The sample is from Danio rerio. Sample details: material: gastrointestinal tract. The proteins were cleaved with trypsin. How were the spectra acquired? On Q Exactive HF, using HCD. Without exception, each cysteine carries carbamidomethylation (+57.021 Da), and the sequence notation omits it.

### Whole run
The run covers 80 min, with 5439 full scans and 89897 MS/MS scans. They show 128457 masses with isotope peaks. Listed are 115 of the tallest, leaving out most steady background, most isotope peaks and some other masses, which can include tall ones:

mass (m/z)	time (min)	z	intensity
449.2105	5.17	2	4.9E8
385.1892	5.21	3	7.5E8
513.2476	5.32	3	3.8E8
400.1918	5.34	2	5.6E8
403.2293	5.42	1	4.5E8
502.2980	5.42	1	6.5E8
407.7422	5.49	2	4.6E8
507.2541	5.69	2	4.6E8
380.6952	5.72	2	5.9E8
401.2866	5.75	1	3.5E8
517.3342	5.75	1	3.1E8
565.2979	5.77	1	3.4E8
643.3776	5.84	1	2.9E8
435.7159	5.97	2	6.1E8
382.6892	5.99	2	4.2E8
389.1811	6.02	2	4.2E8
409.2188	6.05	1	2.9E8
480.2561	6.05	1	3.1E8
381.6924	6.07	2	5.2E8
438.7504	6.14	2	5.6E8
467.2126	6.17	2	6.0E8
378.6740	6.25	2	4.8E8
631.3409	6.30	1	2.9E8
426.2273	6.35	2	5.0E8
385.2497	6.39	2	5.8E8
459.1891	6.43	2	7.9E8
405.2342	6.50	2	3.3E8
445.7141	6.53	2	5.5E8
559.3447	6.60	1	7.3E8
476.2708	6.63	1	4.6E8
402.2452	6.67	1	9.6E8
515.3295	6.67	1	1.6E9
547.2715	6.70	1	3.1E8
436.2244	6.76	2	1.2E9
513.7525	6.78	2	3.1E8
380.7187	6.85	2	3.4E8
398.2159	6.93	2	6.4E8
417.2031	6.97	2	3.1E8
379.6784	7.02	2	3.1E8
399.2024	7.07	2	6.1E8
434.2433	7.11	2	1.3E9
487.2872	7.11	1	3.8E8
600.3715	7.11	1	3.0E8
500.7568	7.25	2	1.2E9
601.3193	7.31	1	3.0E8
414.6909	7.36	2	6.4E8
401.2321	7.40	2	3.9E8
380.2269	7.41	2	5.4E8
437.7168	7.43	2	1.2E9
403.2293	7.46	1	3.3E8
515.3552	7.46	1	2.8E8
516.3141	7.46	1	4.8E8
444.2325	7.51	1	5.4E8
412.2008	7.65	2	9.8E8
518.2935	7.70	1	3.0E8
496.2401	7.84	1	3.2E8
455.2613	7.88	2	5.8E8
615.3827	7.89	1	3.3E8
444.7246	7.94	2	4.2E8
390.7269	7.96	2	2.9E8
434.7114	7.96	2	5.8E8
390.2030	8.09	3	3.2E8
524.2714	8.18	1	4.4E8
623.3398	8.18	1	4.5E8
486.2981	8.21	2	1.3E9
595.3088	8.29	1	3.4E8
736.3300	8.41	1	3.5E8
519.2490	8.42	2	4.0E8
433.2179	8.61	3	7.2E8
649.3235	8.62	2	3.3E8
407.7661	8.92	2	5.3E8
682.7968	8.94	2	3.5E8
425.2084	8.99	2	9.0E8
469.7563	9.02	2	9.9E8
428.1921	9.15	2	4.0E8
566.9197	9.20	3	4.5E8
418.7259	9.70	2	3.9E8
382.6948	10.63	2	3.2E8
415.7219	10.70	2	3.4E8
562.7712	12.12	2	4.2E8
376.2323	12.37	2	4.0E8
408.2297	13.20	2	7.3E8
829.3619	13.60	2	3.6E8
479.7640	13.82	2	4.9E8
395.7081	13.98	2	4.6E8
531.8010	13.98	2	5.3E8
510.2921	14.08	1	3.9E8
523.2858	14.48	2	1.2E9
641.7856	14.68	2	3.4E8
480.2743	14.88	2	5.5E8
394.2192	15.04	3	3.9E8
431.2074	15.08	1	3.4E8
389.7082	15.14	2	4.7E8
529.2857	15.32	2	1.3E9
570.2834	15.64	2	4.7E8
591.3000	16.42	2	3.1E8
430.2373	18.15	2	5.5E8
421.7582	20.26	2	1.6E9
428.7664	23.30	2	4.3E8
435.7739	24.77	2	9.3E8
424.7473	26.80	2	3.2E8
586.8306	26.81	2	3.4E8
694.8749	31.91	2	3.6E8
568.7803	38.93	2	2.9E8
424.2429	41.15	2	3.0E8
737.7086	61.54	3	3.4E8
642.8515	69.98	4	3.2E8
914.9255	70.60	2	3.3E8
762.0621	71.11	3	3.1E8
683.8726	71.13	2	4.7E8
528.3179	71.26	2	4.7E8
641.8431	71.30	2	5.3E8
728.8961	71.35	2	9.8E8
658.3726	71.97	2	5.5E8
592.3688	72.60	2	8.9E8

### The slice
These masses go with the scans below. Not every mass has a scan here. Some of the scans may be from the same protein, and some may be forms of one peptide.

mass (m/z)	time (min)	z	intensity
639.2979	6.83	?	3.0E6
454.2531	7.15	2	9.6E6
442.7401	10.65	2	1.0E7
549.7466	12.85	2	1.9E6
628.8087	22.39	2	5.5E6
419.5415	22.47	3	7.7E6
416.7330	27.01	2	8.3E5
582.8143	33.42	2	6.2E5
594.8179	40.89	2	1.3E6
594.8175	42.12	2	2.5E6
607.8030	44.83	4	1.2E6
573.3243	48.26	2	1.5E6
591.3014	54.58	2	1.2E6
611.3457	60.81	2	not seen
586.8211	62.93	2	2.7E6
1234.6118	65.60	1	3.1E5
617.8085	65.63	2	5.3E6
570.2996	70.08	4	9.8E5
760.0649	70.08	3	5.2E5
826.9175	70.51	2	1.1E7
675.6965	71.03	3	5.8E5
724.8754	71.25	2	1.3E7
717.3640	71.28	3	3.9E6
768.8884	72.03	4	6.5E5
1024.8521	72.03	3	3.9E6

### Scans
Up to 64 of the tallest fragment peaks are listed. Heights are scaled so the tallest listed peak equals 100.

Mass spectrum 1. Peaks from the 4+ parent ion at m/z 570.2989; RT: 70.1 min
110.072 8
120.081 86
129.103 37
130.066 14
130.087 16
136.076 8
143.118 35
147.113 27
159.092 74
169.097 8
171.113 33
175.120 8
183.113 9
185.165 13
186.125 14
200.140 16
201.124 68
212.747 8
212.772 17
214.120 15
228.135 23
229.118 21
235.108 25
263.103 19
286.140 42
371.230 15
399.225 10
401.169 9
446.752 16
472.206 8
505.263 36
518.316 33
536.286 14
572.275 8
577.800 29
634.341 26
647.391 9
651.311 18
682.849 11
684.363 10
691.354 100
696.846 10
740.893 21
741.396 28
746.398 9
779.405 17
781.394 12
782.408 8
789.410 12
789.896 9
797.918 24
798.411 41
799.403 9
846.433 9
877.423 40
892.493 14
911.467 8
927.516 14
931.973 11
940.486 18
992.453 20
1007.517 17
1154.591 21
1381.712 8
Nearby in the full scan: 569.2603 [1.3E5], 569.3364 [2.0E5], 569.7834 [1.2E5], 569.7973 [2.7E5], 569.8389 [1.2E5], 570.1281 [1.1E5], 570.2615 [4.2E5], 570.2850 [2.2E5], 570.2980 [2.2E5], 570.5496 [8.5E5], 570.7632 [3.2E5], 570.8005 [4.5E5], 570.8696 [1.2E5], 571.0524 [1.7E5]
Peak labels:
y1 +K 147.113
y4 +TCK 536.286
y5 +D 651.311
y6 +K 779.405
y7 +L 892.493
y7++ 446.752
y8 +D 1007.517
y9 +F 1154.591
y9++ 577.800
y10++ +L 634.341
y11 +N 1381.712
y11++ 691.354
y12++ +V 740.893
y13++ +N 797.918
y16++ +GDI 940.486
b2 +VA 171.113
b3 +D 286.140
b4 +I 399.225
b7 +GDI 684.363
b8 +N 798.411
y1-H2O 129.103
y1-NH3 130.087
y11-NH3++ 682.849
y13-NH3++ 789.410
y16-NH3++ 931.973
a2 143.118
a4 371.230
internal-NV-CO 186.125
internal-IN-CO 200.140
internal-DI-CO 201.124
internal-NV 214.120
internal-IN 228.135
internal-DI 229.118
internal-FD-CO 235.108
internal-FD 263.103
internal-DIGD 401.169
imm F 120.081
y12++ iso1 741.396
Suggested sequence: VADIGDINVNLFDLKDTCKK
Assignment confidence: 0.99

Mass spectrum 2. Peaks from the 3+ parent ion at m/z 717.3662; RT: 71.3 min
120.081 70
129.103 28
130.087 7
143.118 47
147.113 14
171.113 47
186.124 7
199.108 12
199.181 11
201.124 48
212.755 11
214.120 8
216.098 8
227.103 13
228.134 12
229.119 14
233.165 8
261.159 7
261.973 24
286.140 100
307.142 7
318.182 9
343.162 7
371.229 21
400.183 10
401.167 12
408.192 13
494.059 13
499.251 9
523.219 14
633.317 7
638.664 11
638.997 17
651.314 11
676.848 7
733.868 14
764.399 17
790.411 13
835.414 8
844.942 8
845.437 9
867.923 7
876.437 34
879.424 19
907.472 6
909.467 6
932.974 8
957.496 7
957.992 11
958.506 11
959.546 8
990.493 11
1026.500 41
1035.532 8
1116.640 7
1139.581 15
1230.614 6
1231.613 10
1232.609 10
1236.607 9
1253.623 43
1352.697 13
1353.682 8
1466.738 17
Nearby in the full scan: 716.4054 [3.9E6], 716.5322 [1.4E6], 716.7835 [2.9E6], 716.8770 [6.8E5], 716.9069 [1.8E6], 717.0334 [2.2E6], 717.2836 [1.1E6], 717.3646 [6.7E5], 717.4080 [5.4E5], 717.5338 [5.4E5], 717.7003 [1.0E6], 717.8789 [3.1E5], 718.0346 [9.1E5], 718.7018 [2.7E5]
Compared with scan 1, this peptide measures about 128.09 Da lighter. Recurring here: scan 1's b2, b3 and y1. Shifted by that mass: that scan's y4 to 408.192 (y3 here), y5 to 523.219 (y4 here), y6 to 651.314 (y5 here), y7 to 764.399 (y6 here), y8 to 879.424 (y7 here).
Peak labels:
y1 +K 147.113
y2 +C 307.142
y3 +T 408.192
y4 +D 523.219
y5 +K 651.314
y6 +L 764.399
y7 +D 879.424
y8 +F 1026.500
y9 +L 1139.581
y10 +N 1253.623
y11 +V 1352.697
y11++ 676.848
y12 +N 1466.738
y12++ 733.868
y13++ +I 790.411
y15++ +GD 876.437
y16++ +I 932.974
y17++ +D 990.493
b2 +VA 171.113
b3 +D 286.140
y1-H2O 129.103
y1-NH3 130.087
y15-NH3++ 867.923
a2 143.118
internal-NV-CO 186.124
internal-DI-CO 201.124
internal-NV 214.120
internal-IN 228.134
internal-DI 229.119
internal-LF-CO 233.165
internal-LF 261.159
internal-DIN 343.162
internal-GDIN 400.183
internal-DIGD 401.167
imm F 120.081
Suggested sequence: VADIGDINVNLFDLKDTCK
Assignment confidence: 0.99

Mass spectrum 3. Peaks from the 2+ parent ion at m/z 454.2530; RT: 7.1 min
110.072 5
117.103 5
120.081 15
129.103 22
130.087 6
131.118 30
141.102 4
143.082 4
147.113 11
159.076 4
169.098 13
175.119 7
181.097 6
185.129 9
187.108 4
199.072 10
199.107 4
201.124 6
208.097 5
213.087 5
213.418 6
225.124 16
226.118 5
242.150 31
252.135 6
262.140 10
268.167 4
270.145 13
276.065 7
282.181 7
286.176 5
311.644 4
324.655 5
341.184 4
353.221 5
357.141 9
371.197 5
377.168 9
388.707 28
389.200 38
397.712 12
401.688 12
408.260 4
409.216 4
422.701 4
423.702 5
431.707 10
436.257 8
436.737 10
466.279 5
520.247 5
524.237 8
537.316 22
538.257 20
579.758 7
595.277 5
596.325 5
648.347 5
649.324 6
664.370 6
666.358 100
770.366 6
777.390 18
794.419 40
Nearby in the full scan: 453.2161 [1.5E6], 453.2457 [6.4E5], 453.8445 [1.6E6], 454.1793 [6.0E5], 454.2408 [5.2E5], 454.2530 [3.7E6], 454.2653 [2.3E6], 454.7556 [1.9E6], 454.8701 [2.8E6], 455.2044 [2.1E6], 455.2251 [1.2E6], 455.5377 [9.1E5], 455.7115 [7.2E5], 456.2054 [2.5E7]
Peak labels:
y1 +K 147.113
y3 +YR 466.279
y4 +A 537.316
y5 +E 666.358
y6 +Q 794.419
y6++ 397.712
b2 +IQ 242.150
b3 +E 371.197
y1-H2O 129.103
y1-NH3 130.087
y5-H2O 648.347
y6-NH3 777.390
y6-H2O++ 388.707
y6-NH3++ 389.200
b2-NH3 225.124
Suggested sequence: IQEAYRK
Assignment confidence: 0.85

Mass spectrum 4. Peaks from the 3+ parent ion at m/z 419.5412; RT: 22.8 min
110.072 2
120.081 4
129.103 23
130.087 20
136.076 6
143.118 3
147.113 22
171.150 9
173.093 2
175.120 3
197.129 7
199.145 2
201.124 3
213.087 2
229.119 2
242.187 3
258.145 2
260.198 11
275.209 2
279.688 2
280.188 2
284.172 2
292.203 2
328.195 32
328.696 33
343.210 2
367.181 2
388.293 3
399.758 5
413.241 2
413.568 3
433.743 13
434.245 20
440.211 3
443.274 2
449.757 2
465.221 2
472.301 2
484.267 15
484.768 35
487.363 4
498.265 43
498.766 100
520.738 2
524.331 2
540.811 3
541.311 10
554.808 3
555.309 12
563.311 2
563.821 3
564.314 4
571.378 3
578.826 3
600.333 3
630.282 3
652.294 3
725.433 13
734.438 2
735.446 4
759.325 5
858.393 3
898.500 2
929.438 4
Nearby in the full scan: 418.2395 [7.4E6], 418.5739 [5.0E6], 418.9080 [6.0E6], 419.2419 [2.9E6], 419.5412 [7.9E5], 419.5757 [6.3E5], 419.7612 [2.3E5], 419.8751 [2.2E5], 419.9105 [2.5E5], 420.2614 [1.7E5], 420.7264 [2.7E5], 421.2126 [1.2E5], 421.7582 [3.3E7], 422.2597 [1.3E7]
Peak labels:
y1 +K 147.113
y2 +H 284.172
y4 +CW 630.282
y5 +E 759.325
y6 +V 858.393
y7 +A 929.438
y7++ 465.221
b2 +VV 199.145
y1-H2O 129.103
y1-NH3 130.087
y8-H2O++ 520.738
a2 171.150
imm H 110.072
Suggested sequence: VVEAVECWHK
Assignment confidence: 0.90

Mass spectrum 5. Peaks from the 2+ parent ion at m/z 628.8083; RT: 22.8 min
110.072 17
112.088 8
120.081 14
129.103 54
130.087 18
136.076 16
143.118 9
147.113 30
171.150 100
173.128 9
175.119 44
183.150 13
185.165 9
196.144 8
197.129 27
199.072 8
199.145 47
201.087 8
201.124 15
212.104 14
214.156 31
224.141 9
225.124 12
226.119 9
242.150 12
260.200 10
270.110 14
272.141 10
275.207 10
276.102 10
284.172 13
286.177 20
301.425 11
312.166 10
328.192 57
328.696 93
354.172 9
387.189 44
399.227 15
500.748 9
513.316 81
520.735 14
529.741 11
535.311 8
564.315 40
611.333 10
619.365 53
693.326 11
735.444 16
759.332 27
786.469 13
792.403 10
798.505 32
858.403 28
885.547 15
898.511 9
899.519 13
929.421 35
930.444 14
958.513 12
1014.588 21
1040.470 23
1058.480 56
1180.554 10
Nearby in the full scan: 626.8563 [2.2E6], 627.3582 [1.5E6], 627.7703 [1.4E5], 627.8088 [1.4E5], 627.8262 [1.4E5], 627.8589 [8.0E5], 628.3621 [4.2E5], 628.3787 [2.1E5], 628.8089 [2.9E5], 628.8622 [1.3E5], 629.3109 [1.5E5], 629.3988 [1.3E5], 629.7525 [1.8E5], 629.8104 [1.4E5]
The same neutral mass as scan 4, at another charge and at about the same time. Shared peaks include that scan's b2, y1, y2, y5, y6 and y7.
Peak labels:
y1 +K 147.113
y2 +H 284.172
y5 +ECW 759.332
y6 +V 858.403
y7 +A 929.421
y8 +E 1058.480
y8++ 529.741
b2 +VV 199.145
b3 +E 328.192
b4 +A 399.227
y1-H2O 129.103
y1-NH3 130.087
y8-H2O 1040.470
y8-H2O++ 520.735
a2 171.150
imm H 110.072
Suggested sequence: VVEAVECWHK
Assignment confidence: 0.99

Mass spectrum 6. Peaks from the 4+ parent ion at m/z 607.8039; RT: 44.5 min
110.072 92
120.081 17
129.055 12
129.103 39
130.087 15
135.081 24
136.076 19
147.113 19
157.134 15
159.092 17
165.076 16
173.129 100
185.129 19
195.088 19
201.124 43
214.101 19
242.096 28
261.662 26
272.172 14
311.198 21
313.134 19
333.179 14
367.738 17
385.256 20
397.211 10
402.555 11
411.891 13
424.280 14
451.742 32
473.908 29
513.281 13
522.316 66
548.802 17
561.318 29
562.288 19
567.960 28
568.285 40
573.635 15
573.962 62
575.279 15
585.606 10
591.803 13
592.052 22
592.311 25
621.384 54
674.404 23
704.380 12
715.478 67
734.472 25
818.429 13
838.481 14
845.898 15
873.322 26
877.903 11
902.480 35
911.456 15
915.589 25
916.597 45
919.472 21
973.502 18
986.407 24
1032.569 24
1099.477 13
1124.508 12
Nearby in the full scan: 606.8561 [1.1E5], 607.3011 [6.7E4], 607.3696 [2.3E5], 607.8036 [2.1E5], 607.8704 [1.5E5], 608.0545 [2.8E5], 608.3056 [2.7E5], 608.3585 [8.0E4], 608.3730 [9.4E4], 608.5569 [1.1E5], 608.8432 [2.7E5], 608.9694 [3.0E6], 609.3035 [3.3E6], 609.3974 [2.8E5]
Peak labels:
y1 +K 147.113
y3 +GE 333.179
y10 1124.508
y16++ 877.903
y16+++ 585.606
b2 +HG 195.088
b6 561.318
b7 +I 674.404
b10++ +HVD 513.281
b11++ +A 548.802
b12+++ +H 411.891
b14+++ +AD 473.908
y1-H2O 129.103
y1-NH3 130.087
prec-CH4SO++++ 591.803
imm H 110.072
prec-CH4SO++++ iso1 592.052
Suggested sequence: HGPVGLIHVDAHADTSDM[Oxidation]ILGEK
Assignment confidence: 0.90

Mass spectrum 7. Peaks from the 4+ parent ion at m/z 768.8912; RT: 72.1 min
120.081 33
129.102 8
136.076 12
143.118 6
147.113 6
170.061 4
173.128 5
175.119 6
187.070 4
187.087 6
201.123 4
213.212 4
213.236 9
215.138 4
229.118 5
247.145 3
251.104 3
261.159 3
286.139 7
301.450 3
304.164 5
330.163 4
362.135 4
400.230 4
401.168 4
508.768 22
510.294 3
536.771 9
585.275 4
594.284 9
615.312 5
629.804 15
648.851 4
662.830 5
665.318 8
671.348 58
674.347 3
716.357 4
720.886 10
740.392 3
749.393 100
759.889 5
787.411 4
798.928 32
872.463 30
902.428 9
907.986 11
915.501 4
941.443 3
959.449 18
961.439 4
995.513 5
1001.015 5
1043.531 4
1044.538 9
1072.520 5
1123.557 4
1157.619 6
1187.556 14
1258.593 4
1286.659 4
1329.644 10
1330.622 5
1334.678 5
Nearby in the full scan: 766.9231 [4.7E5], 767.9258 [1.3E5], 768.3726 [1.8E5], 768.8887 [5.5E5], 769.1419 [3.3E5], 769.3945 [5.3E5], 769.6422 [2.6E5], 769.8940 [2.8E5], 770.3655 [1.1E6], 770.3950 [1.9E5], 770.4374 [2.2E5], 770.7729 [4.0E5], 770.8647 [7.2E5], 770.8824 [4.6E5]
Peak labels:
y1 +R 175.119
y4 +PGA 400.230
y10++ 508.768
y13++ +PID 671.348
y14++ +V 720.886
y15++ +G 749.393
y16++ +V 798.928
y17++ +F 872.463
y18++ +A 907.986
y20++ +DA 1001.015
b5 615.312
b6 +T 716.357
b7 +A 787.411
b8 +D 902.428
b9 +G 959.449
b10 +L 1072.520
b11 +D 1187.556
b12 +A 1258.593
b13 +A 1329.644
y7-NH3 740.392
y13-NH3++ 662.830
b9-H2O 941.443
a10 1044.538
internal-AD 187.070
internal-LD-CO 201.123
internal-LD 229.118
internal-FV 247.145
internal-DGL 286.139
internal-FVG 304.164
internal-DGLD 401.168
imm F 120.081
Suggested sequence: LPFQETADGLDAAFVGVPIDTGTSNRPGAR
Assignment confidence: 0.90
Other candidates: PLFQETADGLDAAFVGVPIDTGTSNRPGAR, 0.10

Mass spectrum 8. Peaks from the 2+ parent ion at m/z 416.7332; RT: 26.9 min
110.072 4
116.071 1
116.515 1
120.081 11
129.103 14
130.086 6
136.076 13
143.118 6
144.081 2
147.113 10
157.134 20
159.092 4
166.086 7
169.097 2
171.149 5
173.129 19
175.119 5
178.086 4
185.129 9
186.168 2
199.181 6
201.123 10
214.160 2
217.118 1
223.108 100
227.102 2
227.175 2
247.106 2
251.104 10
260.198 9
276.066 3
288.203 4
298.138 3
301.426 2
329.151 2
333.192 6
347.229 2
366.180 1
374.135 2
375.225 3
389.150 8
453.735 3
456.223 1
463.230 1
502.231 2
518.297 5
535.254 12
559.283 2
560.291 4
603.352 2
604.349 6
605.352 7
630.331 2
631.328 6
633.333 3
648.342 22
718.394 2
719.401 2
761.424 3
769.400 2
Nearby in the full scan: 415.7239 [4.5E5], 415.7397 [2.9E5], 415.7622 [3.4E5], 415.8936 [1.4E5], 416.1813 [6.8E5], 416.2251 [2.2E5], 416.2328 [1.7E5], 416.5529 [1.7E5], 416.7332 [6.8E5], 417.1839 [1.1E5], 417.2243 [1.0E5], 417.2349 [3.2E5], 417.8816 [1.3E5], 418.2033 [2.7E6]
Peak labels:
y1 +K 147.113
y2 +L 260.198
y3 +D 375.225
y4 +C 535.254
y5 +I 648.342
y6 +L 761.424
b2 +AL 185.129
y1-H2O 129.103
y1-NH3 130.086
y5-H2O 630.331
a2 157.134
internal-ICD 389.150
internal-LICD 502.231
Suggested sequence: ALICDLK
Assignment confidence: 0.98

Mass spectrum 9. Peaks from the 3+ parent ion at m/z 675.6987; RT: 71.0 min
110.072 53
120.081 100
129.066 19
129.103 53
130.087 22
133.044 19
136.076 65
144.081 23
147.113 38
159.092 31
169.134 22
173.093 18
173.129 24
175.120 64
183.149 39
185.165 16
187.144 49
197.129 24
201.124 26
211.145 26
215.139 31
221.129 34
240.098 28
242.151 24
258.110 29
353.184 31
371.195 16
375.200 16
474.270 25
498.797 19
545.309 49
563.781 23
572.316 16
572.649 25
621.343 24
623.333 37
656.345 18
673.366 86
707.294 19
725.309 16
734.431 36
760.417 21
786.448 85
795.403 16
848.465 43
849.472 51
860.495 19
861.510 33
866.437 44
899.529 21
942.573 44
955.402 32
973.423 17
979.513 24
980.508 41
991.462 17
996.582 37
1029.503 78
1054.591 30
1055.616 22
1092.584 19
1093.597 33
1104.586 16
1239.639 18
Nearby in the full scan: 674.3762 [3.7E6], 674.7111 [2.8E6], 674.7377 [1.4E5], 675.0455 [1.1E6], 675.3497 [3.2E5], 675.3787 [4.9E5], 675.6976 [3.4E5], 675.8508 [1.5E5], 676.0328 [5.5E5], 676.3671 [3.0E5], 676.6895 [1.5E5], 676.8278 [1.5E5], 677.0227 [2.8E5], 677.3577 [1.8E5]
Peak labels:
y1 +R 175.120
y3 +AE 375.200
y4 +V 474.270
y5 +A 545.309
y6 +Q 673.366
y7 +L 786.448
y8 +I 899.529
y9 +P 996.582
y9++ 498.797
b2 +TL 215.139
b8 795.403
b9 +A 866.437
b10 +Y 1029.503
b11++ +P 563.781
b12 +I 1239.639
y6-NH3 656.345
b2-H2O 197.129
a2 187.144
internal-AVA 242.151
internal-AVAE 371.195
imm H 110.072
imm Y 136.076
Suggested sequence: TLGGDHTIAYPILQAVAER
Assignment confidence: 0.99

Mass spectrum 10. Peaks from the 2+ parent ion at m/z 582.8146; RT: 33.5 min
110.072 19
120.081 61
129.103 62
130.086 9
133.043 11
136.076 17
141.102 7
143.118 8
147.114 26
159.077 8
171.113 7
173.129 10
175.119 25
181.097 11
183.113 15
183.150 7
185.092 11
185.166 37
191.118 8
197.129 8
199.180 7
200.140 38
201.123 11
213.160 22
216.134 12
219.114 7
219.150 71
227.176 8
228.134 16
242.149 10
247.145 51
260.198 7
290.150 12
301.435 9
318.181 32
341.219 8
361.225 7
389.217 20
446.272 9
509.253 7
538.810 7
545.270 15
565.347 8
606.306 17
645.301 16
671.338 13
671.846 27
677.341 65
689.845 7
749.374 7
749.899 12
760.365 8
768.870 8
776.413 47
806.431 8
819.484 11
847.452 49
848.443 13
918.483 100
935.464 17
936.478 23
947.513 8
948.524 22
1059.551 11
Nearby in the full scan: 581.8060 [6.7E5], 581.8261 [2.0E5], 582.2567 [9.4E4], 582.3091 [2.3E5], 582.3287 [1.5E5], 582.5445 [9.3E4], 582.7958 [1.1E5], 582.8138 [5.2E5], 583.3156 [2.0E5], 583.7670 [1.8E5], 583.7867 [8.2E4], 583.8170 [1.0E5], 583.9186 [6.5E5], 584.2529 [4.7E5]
Peak labels:
y1 +R 175.119
y4 +TVA 446.272
y5 +C 606.306
y6 +A 677.341
y7 +V 776.413
y8 +A 847.452
y9 +A 918.483
b2 +VF 247.145
b3 +A 318.181
b4 +A 389.217
a2 219.150
a4 361.225
internal-AV-CO 143.118
internal-AV 171.113
internal-TV-CO 173.129
internal-TV-H2O 183.113
internal-FA-CO 191.118
internal-TV 201.123
internal-FA 219.114
internal-AAV 242.149
internal-FAA 290.150
imm F 120.081
imm C(cam) 133.043
Suggested sequence: VFAAVACTVAR
Assignment confidence: 0.99

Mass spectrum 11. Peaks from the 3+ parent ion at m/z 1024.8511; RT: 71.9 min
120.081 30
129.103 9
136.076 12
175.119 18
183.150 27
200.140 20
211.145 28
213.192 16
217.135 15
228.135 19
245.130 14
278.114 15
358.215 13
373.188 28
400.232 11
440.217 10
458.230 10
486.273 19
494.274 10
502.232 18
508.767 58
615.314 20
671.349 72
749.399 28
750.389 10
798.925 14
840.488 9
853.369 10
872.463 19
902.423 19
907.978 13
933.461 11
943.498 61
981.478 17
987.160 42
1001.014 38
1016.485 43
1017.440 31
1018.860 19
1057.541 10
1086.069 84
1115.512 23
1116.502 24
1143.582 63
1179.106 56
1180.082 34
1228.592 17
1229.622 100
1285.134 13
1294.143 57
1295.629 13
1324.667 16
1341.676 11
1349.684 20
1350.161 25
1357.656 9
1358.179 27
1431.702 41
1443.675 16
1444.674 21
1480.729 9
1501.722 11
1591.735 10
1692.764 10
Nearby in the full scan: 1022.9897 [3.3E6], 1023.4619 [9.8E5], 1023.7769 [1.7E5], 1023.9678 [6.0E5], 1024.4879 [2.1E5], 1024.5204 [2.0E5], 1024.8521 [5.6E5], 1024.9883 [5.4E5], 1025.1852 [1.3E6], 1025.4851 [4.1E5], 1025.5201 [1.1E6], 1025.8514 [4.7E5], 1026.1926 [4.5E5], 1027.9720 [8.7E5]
The same neutral mass as scan 7, at another charge and at about the same time. Shared peaks include scan 7's y4, y10++, y13++, y15++, y16++, y17++, y18++ and y20++.
Peak labels:
y1 +R 175.119
y4 +PGA 400.232
y10++ 508.767
y13 +PID 1341.676
y13++ 671.349
y15++ +GV 749.399
y16++ +V 798.925
y17++ +F 872.463
y18++ +A 907.978
y19++ +A 943.498
y20++ +D 1001.014
y22++ +GL 1086.069
y23++ +D 1143.582
y24++ +A 1179.106
y25++ +T 1229.622
y26++ +E 1294.143
y27++ +Q 1358.179
y28++ +F 1431.702
y29+++ +P 987.160
b2 +LP 211.145
b3 +F 358.215
b4 +Q 486.273
b5 +E 615.314
b8 +TAD 902.423
y13-NH3 1324.667
y26-H2O++ 1285.134
a2 183.150
prec-H2O+++ 1018.860
internal-PF-CO 217.135
internal-PF 245.130
internal-PFQ 373.188
internal-PFQE 502.232
imm F 120.081
Suggested sequence: LPFQETADGLDAAFVGVPIDTGTSNRPGAR
Assignment confidence: 0.99

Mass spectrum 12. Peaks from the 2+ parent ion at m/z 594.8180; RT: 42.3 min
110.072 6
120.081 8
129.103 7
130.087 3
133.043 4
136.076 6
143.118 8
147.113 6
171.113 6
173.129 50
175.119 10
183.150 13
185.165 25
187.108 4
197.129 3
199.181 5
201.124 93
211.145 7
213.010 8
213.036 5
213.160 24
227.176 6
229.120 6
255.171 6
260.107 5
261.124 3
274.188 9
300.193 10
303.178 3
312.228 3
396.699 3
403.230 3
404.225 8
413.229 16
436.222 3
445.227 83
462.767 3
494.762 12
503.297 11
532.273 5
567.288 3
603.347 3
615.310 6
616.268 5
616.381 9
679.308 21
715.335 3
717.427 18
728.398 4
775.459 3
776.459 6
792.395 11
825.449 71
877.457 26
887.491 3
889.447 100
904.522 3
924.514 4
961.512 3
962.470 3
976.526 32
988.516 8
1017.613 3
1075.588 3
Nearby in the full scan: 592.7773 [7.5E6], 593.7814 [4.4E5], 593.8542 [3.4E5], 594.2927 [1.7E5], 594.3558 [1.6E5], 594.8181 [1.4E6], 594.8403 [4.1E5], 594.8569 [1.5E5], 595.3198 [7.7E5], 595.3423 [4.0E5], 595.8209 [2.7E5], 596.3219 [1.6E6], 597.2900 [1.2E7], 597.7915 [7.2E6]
Peak labels:
y1 +R 175.119
y2 +V 274.188
y3 +E 403.230
y4 +E 532.273
y5 +M[Oxidation] 679.308
y6 +L 792.395
y6++ 396.699
y7 +P 889.447
y7++ 445.227
y8 +V 988.516
y8++ 494.762
b2 +SL 201.124
b3 +V 300.193
y5-CH4SO 615.310
y6-CH4SO 728.398
y7-CH4SO 825.449
y7-CH4SO++ 413.229
y7-H2O++ 436.222
y8-CH4SO 924.514
a2 173.129
internal-PL-CO 183.150
internal-VP 197.129
internal-PL 211.145
internal-EV 229.120
internal-PLM[Oxidation]EE 616.268
internal-PLM[Oxidation]EEV 715.335
Suggested sequence: SLVPLM[Oxidation]EEVR
Assignment confidence: 0.99
Further peaks fit a co-eluting peptide: IVVCTLVTAGR [z=2] - b2 213.160, y3 303.178, b3 312.228, y4 404.225, y5 503.297, y6 616.381, y7 717.427, y8 877.457, y9 976.526, y10 1075.588

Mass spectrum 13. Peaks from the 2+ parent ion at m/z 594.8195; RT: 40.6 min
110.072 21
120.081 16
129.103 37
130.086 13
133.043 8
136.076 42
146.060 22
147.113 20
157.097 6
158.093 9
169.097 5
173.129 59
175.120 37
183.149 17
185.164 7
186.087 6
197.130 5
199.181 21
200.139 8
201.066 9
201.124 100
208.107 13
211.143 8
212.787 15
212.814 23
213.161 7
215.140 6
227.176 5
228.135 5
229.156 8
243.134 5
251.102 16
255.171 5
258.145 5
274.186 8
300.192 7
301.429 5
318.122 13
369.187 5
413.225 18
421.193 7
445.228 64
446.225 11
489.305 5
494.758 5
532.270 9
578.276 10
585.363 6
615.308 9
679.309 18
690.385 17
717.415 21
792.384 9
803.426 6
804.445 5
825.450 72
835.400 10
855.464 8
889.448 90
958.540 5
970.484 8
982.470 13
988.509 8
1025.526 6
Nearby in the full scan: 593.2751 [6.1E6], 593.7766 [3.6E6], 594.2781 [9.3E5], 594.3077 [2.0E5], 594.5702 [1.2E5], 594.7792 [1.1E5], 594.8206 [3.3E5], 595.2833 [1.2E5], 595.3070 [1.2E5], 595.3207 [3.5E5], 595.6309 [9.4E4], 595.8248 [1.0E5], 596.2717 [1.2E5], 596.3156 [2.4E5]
Same precursor as scan 12, but 2 min earlier. Shared peaks include scan 12's y2, y4, y5, y6, y7, y7++, y8 and y8++.
Peak labels:
y1 +R 175.120
y2 +V 274.186
y4 +EE 532.270
y5 +M[Oxidation] 679.309
y6 +L 792.384
y7 +P 889.448
y7++ 445.228
y8 +V 988.509
y8++ 494.758
b2 +SL 201.124
b3 +V 300.192
y1-NH3 158.093
y5-CH4SO 615.308
y7-CH4SO 825.450
y7-CH4SO++ 413.225
y8-H2O 970.484
a2 173.129
internal-PL-CO 183.149
internal-LV-CO 185.164
internal-VP 197.130
internal-PL 211.143
internal-LV 213.161
Suggested sequence: SLVPLM[Oxidation]EEVR
Assignment confidence: 0.99

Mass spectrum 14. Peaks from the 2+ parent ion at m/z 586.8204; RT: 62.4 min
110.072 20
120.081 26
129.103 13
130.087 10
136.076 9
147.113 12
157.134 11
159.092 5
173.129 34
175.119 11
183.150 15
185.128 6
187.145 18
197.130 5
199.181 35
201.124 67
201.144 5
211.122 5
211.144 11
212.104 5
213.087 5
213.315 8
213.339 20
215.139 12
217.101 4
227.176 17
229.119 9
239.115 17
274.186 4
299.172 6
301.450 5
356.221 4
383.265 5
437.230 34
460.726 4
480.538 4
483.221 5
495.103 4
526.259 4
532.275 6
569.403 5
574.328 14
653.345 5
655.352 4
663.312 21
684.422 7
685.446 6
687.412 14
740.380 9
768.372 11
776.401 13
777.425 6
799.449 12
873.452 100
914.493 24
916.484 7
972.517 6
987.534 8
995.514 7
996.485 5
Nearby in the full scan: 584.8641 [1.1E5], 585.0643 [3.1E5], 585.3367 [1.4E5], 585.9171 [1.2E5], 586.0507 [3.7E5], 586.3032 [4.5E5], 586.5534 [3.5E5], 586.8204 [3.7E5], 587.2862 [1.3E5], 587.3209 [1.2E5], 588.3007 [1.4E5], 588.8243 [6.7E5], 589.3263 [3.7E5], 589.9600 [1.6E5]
Relative to scan 12, this peptide measures about 16.00 Da lighter. Shared peaks include that scan's b2, y1, y2 and y4. Shifted by that mass, divided by the ion's charge: that scan's y5 to 663.312, y6 to 776.401, y7 to 873.452, y7++ to 437.230, y8 to 972.517.
Peak labels:
y1 +R 175.119
y2 +V 274.186
y4 +EE 532.275
y5 +M 663.312
y6 +L 776.401
y7 +P 873.452
y7++ 437.230
y8 +V 972.517
b2 +SL 201.124
a2 173.129
Suggested sequence: SLVPLMEEVR
Assignment confidence: 0.99

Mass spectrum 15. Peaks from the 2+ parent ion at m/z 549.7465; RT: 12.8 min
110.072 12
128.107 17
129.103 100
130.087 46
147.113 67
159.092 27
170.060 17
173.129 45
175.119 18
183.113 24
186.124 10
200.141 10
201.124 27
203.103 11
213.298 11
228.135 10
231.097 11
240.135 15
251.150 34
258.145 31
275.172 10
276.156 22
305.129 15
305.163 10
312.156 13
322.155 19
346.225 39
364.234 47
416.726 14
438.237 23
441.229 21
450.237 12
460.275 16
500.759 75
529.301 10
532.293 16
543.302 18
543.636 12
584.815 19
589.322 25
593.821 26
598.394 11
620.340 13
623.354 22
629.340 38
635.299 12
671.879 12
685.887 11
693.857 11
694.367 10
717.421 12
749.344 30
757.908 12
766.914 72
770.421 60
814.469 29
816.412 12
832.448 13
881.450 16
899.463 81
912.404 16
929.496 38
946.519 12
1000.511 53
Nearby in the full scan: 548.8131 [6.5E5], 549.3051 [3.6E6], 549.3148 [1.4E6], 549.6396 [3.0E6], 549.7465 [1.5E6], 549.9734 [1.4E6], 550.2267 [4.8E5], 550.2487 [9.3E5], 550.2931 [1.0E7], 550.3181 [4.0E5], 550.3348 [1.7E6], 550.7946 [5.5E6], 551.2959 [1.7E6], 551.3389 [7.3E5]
Peak labels:
y1 +K 147.113
y6 635.299
y7 +N 749.344
y8 +Y 912.404
y1-H2O 129.103
y1-NH3 130.087
a2 322.155
imm W 159.092
Suggested sequence: WYNGTDNTK
Assignment confidence: 0.90

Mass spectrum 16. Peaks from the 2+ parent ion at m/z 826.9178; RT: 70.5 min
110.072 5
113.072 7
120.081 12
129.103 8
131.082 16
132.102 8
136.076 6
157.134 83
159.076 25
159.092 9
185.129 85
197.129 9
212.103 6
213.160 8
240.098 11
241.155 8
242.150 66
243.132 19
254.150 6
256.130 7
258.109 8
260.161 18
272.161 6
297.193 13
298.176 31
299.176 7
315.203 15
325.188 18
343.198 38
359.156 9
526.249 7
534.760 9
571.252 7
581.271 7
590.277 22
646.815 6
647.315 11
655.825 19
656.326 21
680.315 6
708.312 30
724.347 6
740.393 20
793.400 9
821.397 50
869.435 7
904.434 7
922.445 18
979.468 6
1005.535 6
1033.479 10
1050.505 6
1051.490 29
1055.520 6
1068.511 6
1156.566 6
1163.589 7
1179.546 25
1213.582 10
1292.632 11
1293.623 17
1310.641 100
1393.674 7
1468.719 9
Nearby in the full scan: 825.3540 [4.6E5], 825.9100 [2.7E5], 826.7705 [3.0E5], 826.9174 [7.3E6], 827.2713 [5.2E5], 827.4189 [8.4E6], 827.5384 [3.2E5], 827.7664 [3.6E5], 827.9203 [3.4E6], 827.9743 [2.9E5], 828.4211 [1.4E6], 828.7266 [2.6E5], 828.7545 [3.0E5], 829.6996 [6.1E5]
Peak labels:
y1 +I 132.102
y2 +Q 260.161
y6 740.393
y7 +E 869.435
y8 +W 1055.520
y9 +T 1156.566
y10 +G 1213.582
y11 +P 1310.641
y11++ 655.825
y13 +GT 1468.719
b2 +AL 185.129
b3 +G 242.150
b4 +T 343.198
b10 1050.505
b11 +I 1163.589
b13 +TE 1393.674
y2-NH3 243.132
y11-H2O 1292.632
y11-NH3 1293.623
y11-H2O++ 646.815
y11-NH3++ 647.315
b4-H2O 325.188
a2 157.134
a4 315.203
internal-GT-CO 131.082
internal-GT 159.076
internal-EQ-H2O 240.098
internal-LGT-H2O 254.150
internal-GTP 256.130
internal-EQ 258.109
internal-LGT 272.161
internal-TEQ 359.156
internal-PGTWE 571.252
internal-PGTWEH 708.312
imm H 110.072
imm W 159.092
y11++ iso1 656.326
Suggested sequence: ALGTPGTWEHITEQI
Assignment confidence: 0.98

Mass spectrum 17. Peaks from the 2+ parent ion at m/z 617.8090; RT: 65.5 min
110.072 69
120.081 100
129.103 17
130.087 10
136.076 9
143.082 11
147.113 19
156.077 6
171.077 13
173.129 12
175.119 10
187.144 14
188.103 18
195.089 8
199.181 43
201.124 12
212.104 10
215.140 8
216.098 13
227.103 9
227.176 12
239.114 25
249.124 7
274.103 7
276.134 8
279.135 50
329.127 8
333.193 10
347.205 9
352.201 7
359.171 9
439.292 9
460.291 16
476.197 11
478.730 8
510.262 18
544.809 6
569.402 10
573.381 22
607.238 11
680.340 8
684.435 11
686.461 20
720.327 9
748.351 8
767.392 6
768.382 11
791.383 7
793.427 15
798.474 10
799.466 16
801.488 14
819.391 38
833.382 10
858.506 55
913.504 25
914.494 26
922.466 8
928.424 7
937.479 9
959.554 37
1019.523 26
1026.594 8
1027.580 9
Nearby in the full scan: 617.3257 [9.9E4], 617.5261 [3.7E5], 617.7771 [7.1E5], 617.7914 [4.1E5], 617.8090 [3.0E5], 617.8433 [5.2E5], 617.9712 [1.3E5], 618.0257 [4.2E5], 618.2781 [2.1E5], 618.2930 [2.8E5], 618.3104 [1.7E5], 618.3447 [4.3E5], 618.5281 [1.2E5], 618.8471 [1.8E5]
Peak labels:
y1 +K 147.113
y2 +W 333.193
y5 +FAE 680.340
y6 +L 793.427
y7 +E 922.466
y8 +P 1019.523
y8++ 510.262
b2 +NT 216.098
y1-H2O 129.103
y1-NH3 130.087
a2 188.103
imm F 120.081
Suggested sequence: NTPELFAEWK
Assignment confidence: 0.90

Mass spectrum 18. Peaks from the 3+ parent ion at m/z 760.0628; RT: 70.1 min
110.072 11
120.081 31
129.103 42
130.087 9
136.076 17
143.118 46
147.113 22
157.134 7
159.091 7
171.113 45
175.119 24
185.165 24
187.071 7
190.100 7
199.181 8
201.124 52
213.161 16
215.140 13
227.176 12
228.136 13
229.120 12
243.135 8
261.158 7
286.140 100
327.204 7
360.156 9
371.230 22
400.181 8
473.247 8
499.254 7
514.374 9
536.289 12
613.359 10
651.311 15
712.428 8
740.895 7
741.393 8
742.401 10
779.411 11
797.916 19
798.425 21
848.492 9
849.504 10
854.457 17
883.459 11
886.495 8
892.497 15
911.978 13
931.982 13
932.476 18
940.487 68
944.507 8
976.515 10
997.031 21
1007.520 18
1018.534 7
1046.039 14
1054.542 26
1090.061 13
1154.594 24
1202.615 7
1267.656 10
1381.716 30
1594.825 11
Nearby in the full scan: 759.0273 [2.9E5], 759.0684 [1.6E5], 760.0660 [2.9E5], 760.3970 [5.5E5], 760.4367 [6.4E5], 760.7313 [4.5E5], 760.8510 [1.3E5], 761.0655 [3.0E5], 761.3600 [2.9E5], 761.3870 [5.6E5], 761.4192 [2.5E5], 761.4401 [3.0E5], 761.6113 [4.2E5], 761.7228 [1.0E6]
The same neutral mass as scan 1, at another charge and at about the same time. Shared peaks include that scan's y6, y7, y8, y9, y11, y12++, y13++ and y16++.
Peak labels:
y1 +K 147.113
y4 +TCK 536.289
y5 +D 651.311
y6 +K 779.411
y7 +L 892.497
y8 +D 1007.520
y9 +F 1154.594
y10 +L 1267.656
y11 +N 1381.716
y12++ +V 740.895
y13 +N 1594.825
y13++ 797.916
y14++ +I 854.457
y15++ +D 911.978
y16++ +G 940.487
y17++ +I 997.031
y18++ +D 1054.542
y19++ +A 1090.061
b2 +VA 171.113
b3 +D 286.140
y1-H2O 129.103
y1-NH3 130.087
y16-NH3++ 931.982
y18-NH3++ 1046.039
a2 143.118
internal-AD 187.071
internal-DI-CO 201.124
internal-IN 228.136
internal-DI 229.120
internal-LF 261.158
internal-INV 327.204
internal-GDIN 400.181
imm F 120.081
y12++ iso1 741.393
y13++ iso1 798.425
y16-NH3++ iso1 932.476
Suggested sequence: VADIGDINVNLFDLKDTCKK
Assignment confidence: 0.99

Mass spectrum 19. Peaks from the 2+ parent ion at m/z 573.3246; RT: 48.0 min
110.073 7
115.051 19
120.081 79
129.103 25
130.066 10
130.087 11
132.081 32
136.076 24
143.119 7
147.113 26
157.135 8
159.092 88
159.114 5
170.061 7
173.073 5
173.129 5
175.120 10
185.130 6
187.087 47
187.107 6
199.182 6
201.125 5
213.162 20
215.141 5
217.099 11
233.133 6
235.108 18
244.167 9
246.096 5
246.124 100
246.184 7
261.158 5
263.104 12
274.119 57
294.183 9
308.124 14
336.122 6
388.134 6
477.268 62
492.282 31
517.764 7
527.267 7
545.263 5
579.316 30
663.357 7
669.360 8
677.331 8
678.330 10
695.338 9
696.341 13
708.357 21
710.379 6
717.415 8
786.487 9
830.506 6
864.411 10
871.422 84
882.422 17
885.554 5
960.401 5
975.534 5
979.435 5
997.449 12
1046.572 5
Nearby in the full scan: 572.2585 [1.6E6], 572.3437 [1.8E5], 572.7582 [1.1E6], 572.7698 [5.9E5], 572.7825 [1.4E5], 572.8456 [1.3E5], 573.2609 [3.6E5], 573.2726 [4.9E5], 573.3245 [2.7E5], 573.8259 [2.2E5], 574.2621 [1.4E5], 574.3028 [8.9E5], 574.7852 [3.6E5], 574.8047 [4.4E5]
Peak labels:
y1 +K 147.113
y2 +N 261.158
y6 717.415
y7 +I 830.506
y9 +SE 1046.572
b2 +VS 187.107
y1-H2O 129.103
y1-NH3 130.087
a2 159.114
Suggested sequence: VSEITELINK
Assignment confidence: 0.90

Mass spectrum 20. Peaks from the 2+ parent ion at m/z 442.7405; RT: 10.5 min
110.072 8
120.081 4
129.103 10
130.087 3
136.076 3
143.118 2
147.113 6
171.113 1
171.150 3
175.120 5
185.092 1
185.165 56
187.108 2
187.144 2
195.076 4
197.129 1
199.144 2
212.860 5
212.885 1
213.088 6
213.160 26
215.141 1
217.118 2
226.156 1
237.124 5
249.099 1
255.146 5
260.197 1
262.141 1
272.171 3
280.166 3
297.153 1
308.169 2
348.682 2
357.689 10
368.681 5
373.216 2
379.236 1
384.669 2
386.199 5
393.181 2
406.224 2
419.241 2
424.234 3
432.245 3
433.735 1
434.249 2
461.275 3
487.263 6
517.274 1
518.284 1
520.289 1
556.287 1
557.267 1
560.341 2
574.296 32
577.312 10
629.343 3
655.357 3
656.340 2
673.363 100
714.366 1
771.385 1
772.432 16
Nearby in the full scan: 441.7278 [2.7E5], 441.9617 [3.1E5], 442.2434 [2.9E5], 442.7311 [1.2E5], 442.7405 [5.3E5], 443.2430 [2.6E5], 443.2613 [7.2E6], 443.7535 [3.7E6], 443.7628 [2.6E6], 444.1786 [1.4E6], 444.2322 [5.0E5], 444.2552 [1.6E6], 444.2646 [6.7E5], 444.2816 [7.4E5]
Peak labels:
y1 +R 175.120
y3 +PF 419.241
y4 +T 520.289
y5 +G 577.312
y6 +H 714.366
y6++ 357.689
y7 +G 771.385
y7++ 386.199
b2 +IG 171.113
b3 +H 308.169
y6-H2O++ 348.682
a2 143.118
prec-H2O++ 433.735
imm H 110.072
imm F 120.081
Suggested sequence: IGHGTPFR
Assignment confidence: 0.85

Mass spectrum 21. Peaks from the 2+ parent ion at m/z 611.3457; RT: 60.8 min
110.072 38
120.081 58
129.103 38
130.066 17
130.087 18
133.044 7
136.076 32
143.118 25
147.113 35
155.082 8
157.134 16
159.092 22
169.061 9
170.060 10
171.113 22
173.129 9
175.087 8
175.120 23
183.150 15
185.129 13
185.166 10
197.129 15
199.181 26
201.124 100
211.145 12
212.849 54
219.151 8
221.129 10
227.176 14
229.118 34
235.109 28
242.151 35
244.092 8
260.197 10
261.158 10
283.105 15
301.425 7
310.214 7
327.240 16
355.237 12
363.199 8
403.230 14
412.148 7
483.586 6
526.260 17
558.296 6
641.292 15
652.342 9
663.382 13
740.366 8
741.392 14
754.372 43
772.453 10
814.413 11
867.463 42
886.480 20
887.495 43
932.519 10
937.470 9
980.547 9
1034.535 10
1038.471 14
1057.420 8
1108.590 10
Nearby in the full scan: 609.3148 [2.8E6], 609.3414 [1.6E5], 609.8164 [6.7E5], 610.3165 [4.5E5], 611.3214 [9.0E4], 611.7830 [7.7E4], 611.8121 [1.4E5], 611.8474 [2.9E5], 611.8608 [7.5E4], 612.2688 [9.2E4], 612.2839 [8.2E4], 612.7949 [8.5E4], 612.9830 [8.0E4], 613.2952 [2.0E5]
Peak labels:
y1 +R 175.120
y3 +ST 363.199
y4 +Y 526.260
y5 +D 641.292
y6 +I 754.372
y7 +L 867.463
y8 +L 980.547
b2 +LG 171.113
b3 +A 242.151
b4 +L 355.237
a2 143.118
a4 327.240
imm Y 136.076
Suggested sequence: LGALLIDYSTR
Assignment confidence: 0.99

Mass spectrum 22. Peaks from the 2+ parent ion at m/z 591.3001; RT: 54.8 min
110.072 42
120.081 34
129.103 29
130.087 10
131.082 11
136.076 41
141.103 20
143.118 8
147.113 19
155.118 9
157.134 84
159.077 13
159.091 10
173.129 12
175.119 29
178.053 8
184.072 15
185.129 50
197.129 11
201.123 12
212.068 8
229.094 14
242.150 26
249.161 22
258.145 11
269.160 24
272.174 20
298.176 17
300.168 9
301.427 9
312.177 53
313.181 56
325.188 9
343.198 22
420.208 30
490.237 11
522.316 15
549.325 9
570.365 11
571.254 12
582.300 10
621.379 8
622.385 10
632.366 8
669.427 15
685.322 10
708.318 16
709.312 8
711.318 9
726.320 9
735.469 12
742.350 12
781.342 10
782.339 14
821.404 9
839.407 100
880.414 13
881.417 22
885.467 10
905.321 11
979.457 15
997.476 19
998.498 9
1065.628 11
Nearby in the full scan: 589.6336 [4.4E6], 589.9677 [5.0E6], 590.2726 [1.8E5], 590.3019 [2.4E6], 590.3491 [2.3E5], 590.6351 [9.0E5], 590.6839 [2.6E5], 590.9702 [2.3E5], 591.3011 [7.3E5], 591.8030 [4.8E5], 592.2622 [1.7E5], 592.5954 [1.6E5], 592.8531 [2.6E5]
Relative to scan 16, this peptide measures about 471.24 Da lighter. The peaks in common include that scan's b2, b3 and b4. Moved by the same mass, divided by the ion's charge: scan 16's y6 to 269.160 (y2 here), y9 to 685.322 (y5 here), y10 to 742.350 (y6 here), y11 to 839.407 (y7 here), y11++ to 420.208 (y7++ here).
Peak labels:
y2 +HI 269.160
y5 +TWE 685.322
y6 +G 742.350
y7 +P 839.407
y7++ 420.208
y9 +GT 997.476
b2 +AL 185.129
b3 +G 242.150
b4 +T 343.198
y7-H2O 821.404
y9-H2O 979.457
y9-H2O++ 490.237
b4-H2O 325.188
a2 157.134
prec-H2O++ 582.300
internal-PGTWE 571.254
imm H 110.072
imm W 159.091
Suggested sequence: ALGTPGTWEHI
Assignment confidence: 0.99

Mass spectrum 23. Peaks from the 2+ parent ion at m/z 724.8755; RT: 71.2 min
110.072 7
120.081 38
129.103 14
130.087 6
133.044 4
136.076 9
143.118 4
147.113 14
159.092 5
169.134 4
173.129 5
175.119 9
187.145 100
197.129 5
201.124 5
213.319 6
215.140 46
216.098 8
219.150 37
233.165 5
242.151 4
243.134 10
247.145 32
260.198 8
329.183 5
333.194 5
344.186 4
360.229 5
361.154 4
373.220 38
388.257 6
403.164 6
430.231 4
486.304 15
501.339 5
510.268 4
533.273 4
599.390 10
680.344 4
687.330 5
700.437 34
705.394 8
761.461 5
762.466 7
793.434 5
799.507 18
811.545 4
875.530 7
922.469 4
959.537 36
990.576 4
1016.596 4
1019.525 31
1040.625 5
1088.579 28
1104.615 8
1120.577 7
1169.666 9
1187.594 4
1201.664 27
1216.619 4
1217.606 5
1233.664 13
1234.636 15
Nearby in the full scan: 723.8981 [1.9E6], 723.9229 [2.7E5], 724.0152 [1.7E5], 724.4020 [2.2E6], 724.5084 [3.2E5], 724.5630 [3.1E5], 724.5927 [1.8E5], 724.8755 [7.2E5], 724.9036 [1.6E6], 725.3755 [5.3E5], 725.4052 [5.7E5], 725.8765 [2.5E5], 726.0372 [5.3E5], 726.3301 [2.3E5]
Compared with scan 17, the neutral mass is about 214.13 Da heavier. The peaks in common include that scan's y1, y2, y5, y6, y7, y8 and y8++. Moved by the same mass: scan 17's b2 to 430.231 (b4 here).
Peak labels:
y1 +K 147.113
y2 +W 333.194
y4 +AE 533.273
y5 +F 680.344
y6 +L 793.434
y7 +E 922.469
y8 +P 1019.525
y8++ 510.268
y9 +T 1120.577
b2 +TL 215.140
b3 +N 329.183
b4 +T 430.231
y1-H2O 129.103
y1-NH3 130.087
y10-H2O 1216.619
b2-H2O 197.129
a2 187.145
imm F 120.081
imm W 159.092
Suggested sequence: TLNTPELFAEWK
Assignment confidence: 0.99

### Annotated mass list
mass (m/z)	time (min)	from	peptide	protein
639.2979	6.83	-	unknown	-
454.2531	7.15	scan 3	IQEAYRK	agmat
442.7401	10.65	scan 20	IGHGTPFR	agmat
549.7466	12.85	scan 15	WYNGTDNTK	got1
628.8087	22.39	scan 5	VVEAVECWHK	agmat
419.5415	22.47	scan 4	VVEAVECWHK	agmat
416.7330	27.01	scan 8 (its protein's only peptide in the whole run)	ALICDLK	pon3.2 (rests on one peptide)
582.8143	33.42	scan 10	VFAAVACTVAR	tgm2b
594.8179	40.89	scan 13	SLVPLM[Oxidation]EEVR	agmat
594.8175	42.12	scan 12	SLVPLM[Oxidation]EEVR	agmat
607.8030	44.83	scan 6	HGPVGLIHVDAHADTSDM[Oxidation]ILGEK	agmat
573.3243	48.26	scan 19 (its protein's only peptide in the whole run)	VSEITELINK	exosc9 (rests on one peptide)
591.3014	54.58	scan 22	ALGTPGTWEHI	got1
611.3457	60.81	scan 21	LGALLIDYSTR	tgm2b
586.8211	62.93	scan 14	SLVPLMEEVR	agmat
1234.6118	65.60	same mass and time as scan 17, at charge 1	NTPELFAEWK	got1
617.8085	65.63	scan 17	NTPELFAEWK	got1
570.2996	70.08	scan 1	VADIGDINVNLFDLKDTCKK	agmat
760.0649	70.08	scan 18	VADIGDINVNLFDLKDTCKK	agmat
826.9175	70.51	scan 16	ALGTPGTWEHITEQI	got1
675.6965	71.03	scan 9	TLGGDHTIAYPILQAVAER	agmat
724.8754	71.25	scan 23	TLNTPELFAEWK	got1
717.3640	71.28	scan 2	VADIGDINVNLFDLKDTCK	agmat
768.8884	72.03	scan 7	LPFQETADGLDAAFVGVPIDTGTSNRPGAR	agmat
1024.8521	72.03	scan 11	LPFQETADGLDAAFVGVPIDTGTSNRPGAR	agmat

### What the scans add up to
- Scans 1, 2, 3, 4, 5, 6, 7, 9, 11, 12, 13, 14, 18 and 20: 9 peptides of Agmatinase, mitochondrial (agmat, Q08C97). These scans cover residues 76-105, 135-161, 171-220 and 258-277 of its 366 residues.
- Scans 10 and 21: 2 peptides of Protein-glutamine gamma-glutamyltransferase 2 (tgm2b, Q1ECX3). These scans cover residues 270-280 and 555-565 of its 679 residues.
- Scans 15, 16, 17, 22 and 23: 5 peptides of Aspartate aminotransferase (got1, Q7ZUW8). These scans cover residues 120-128, 307-318 and 341-355 of its 410 residues.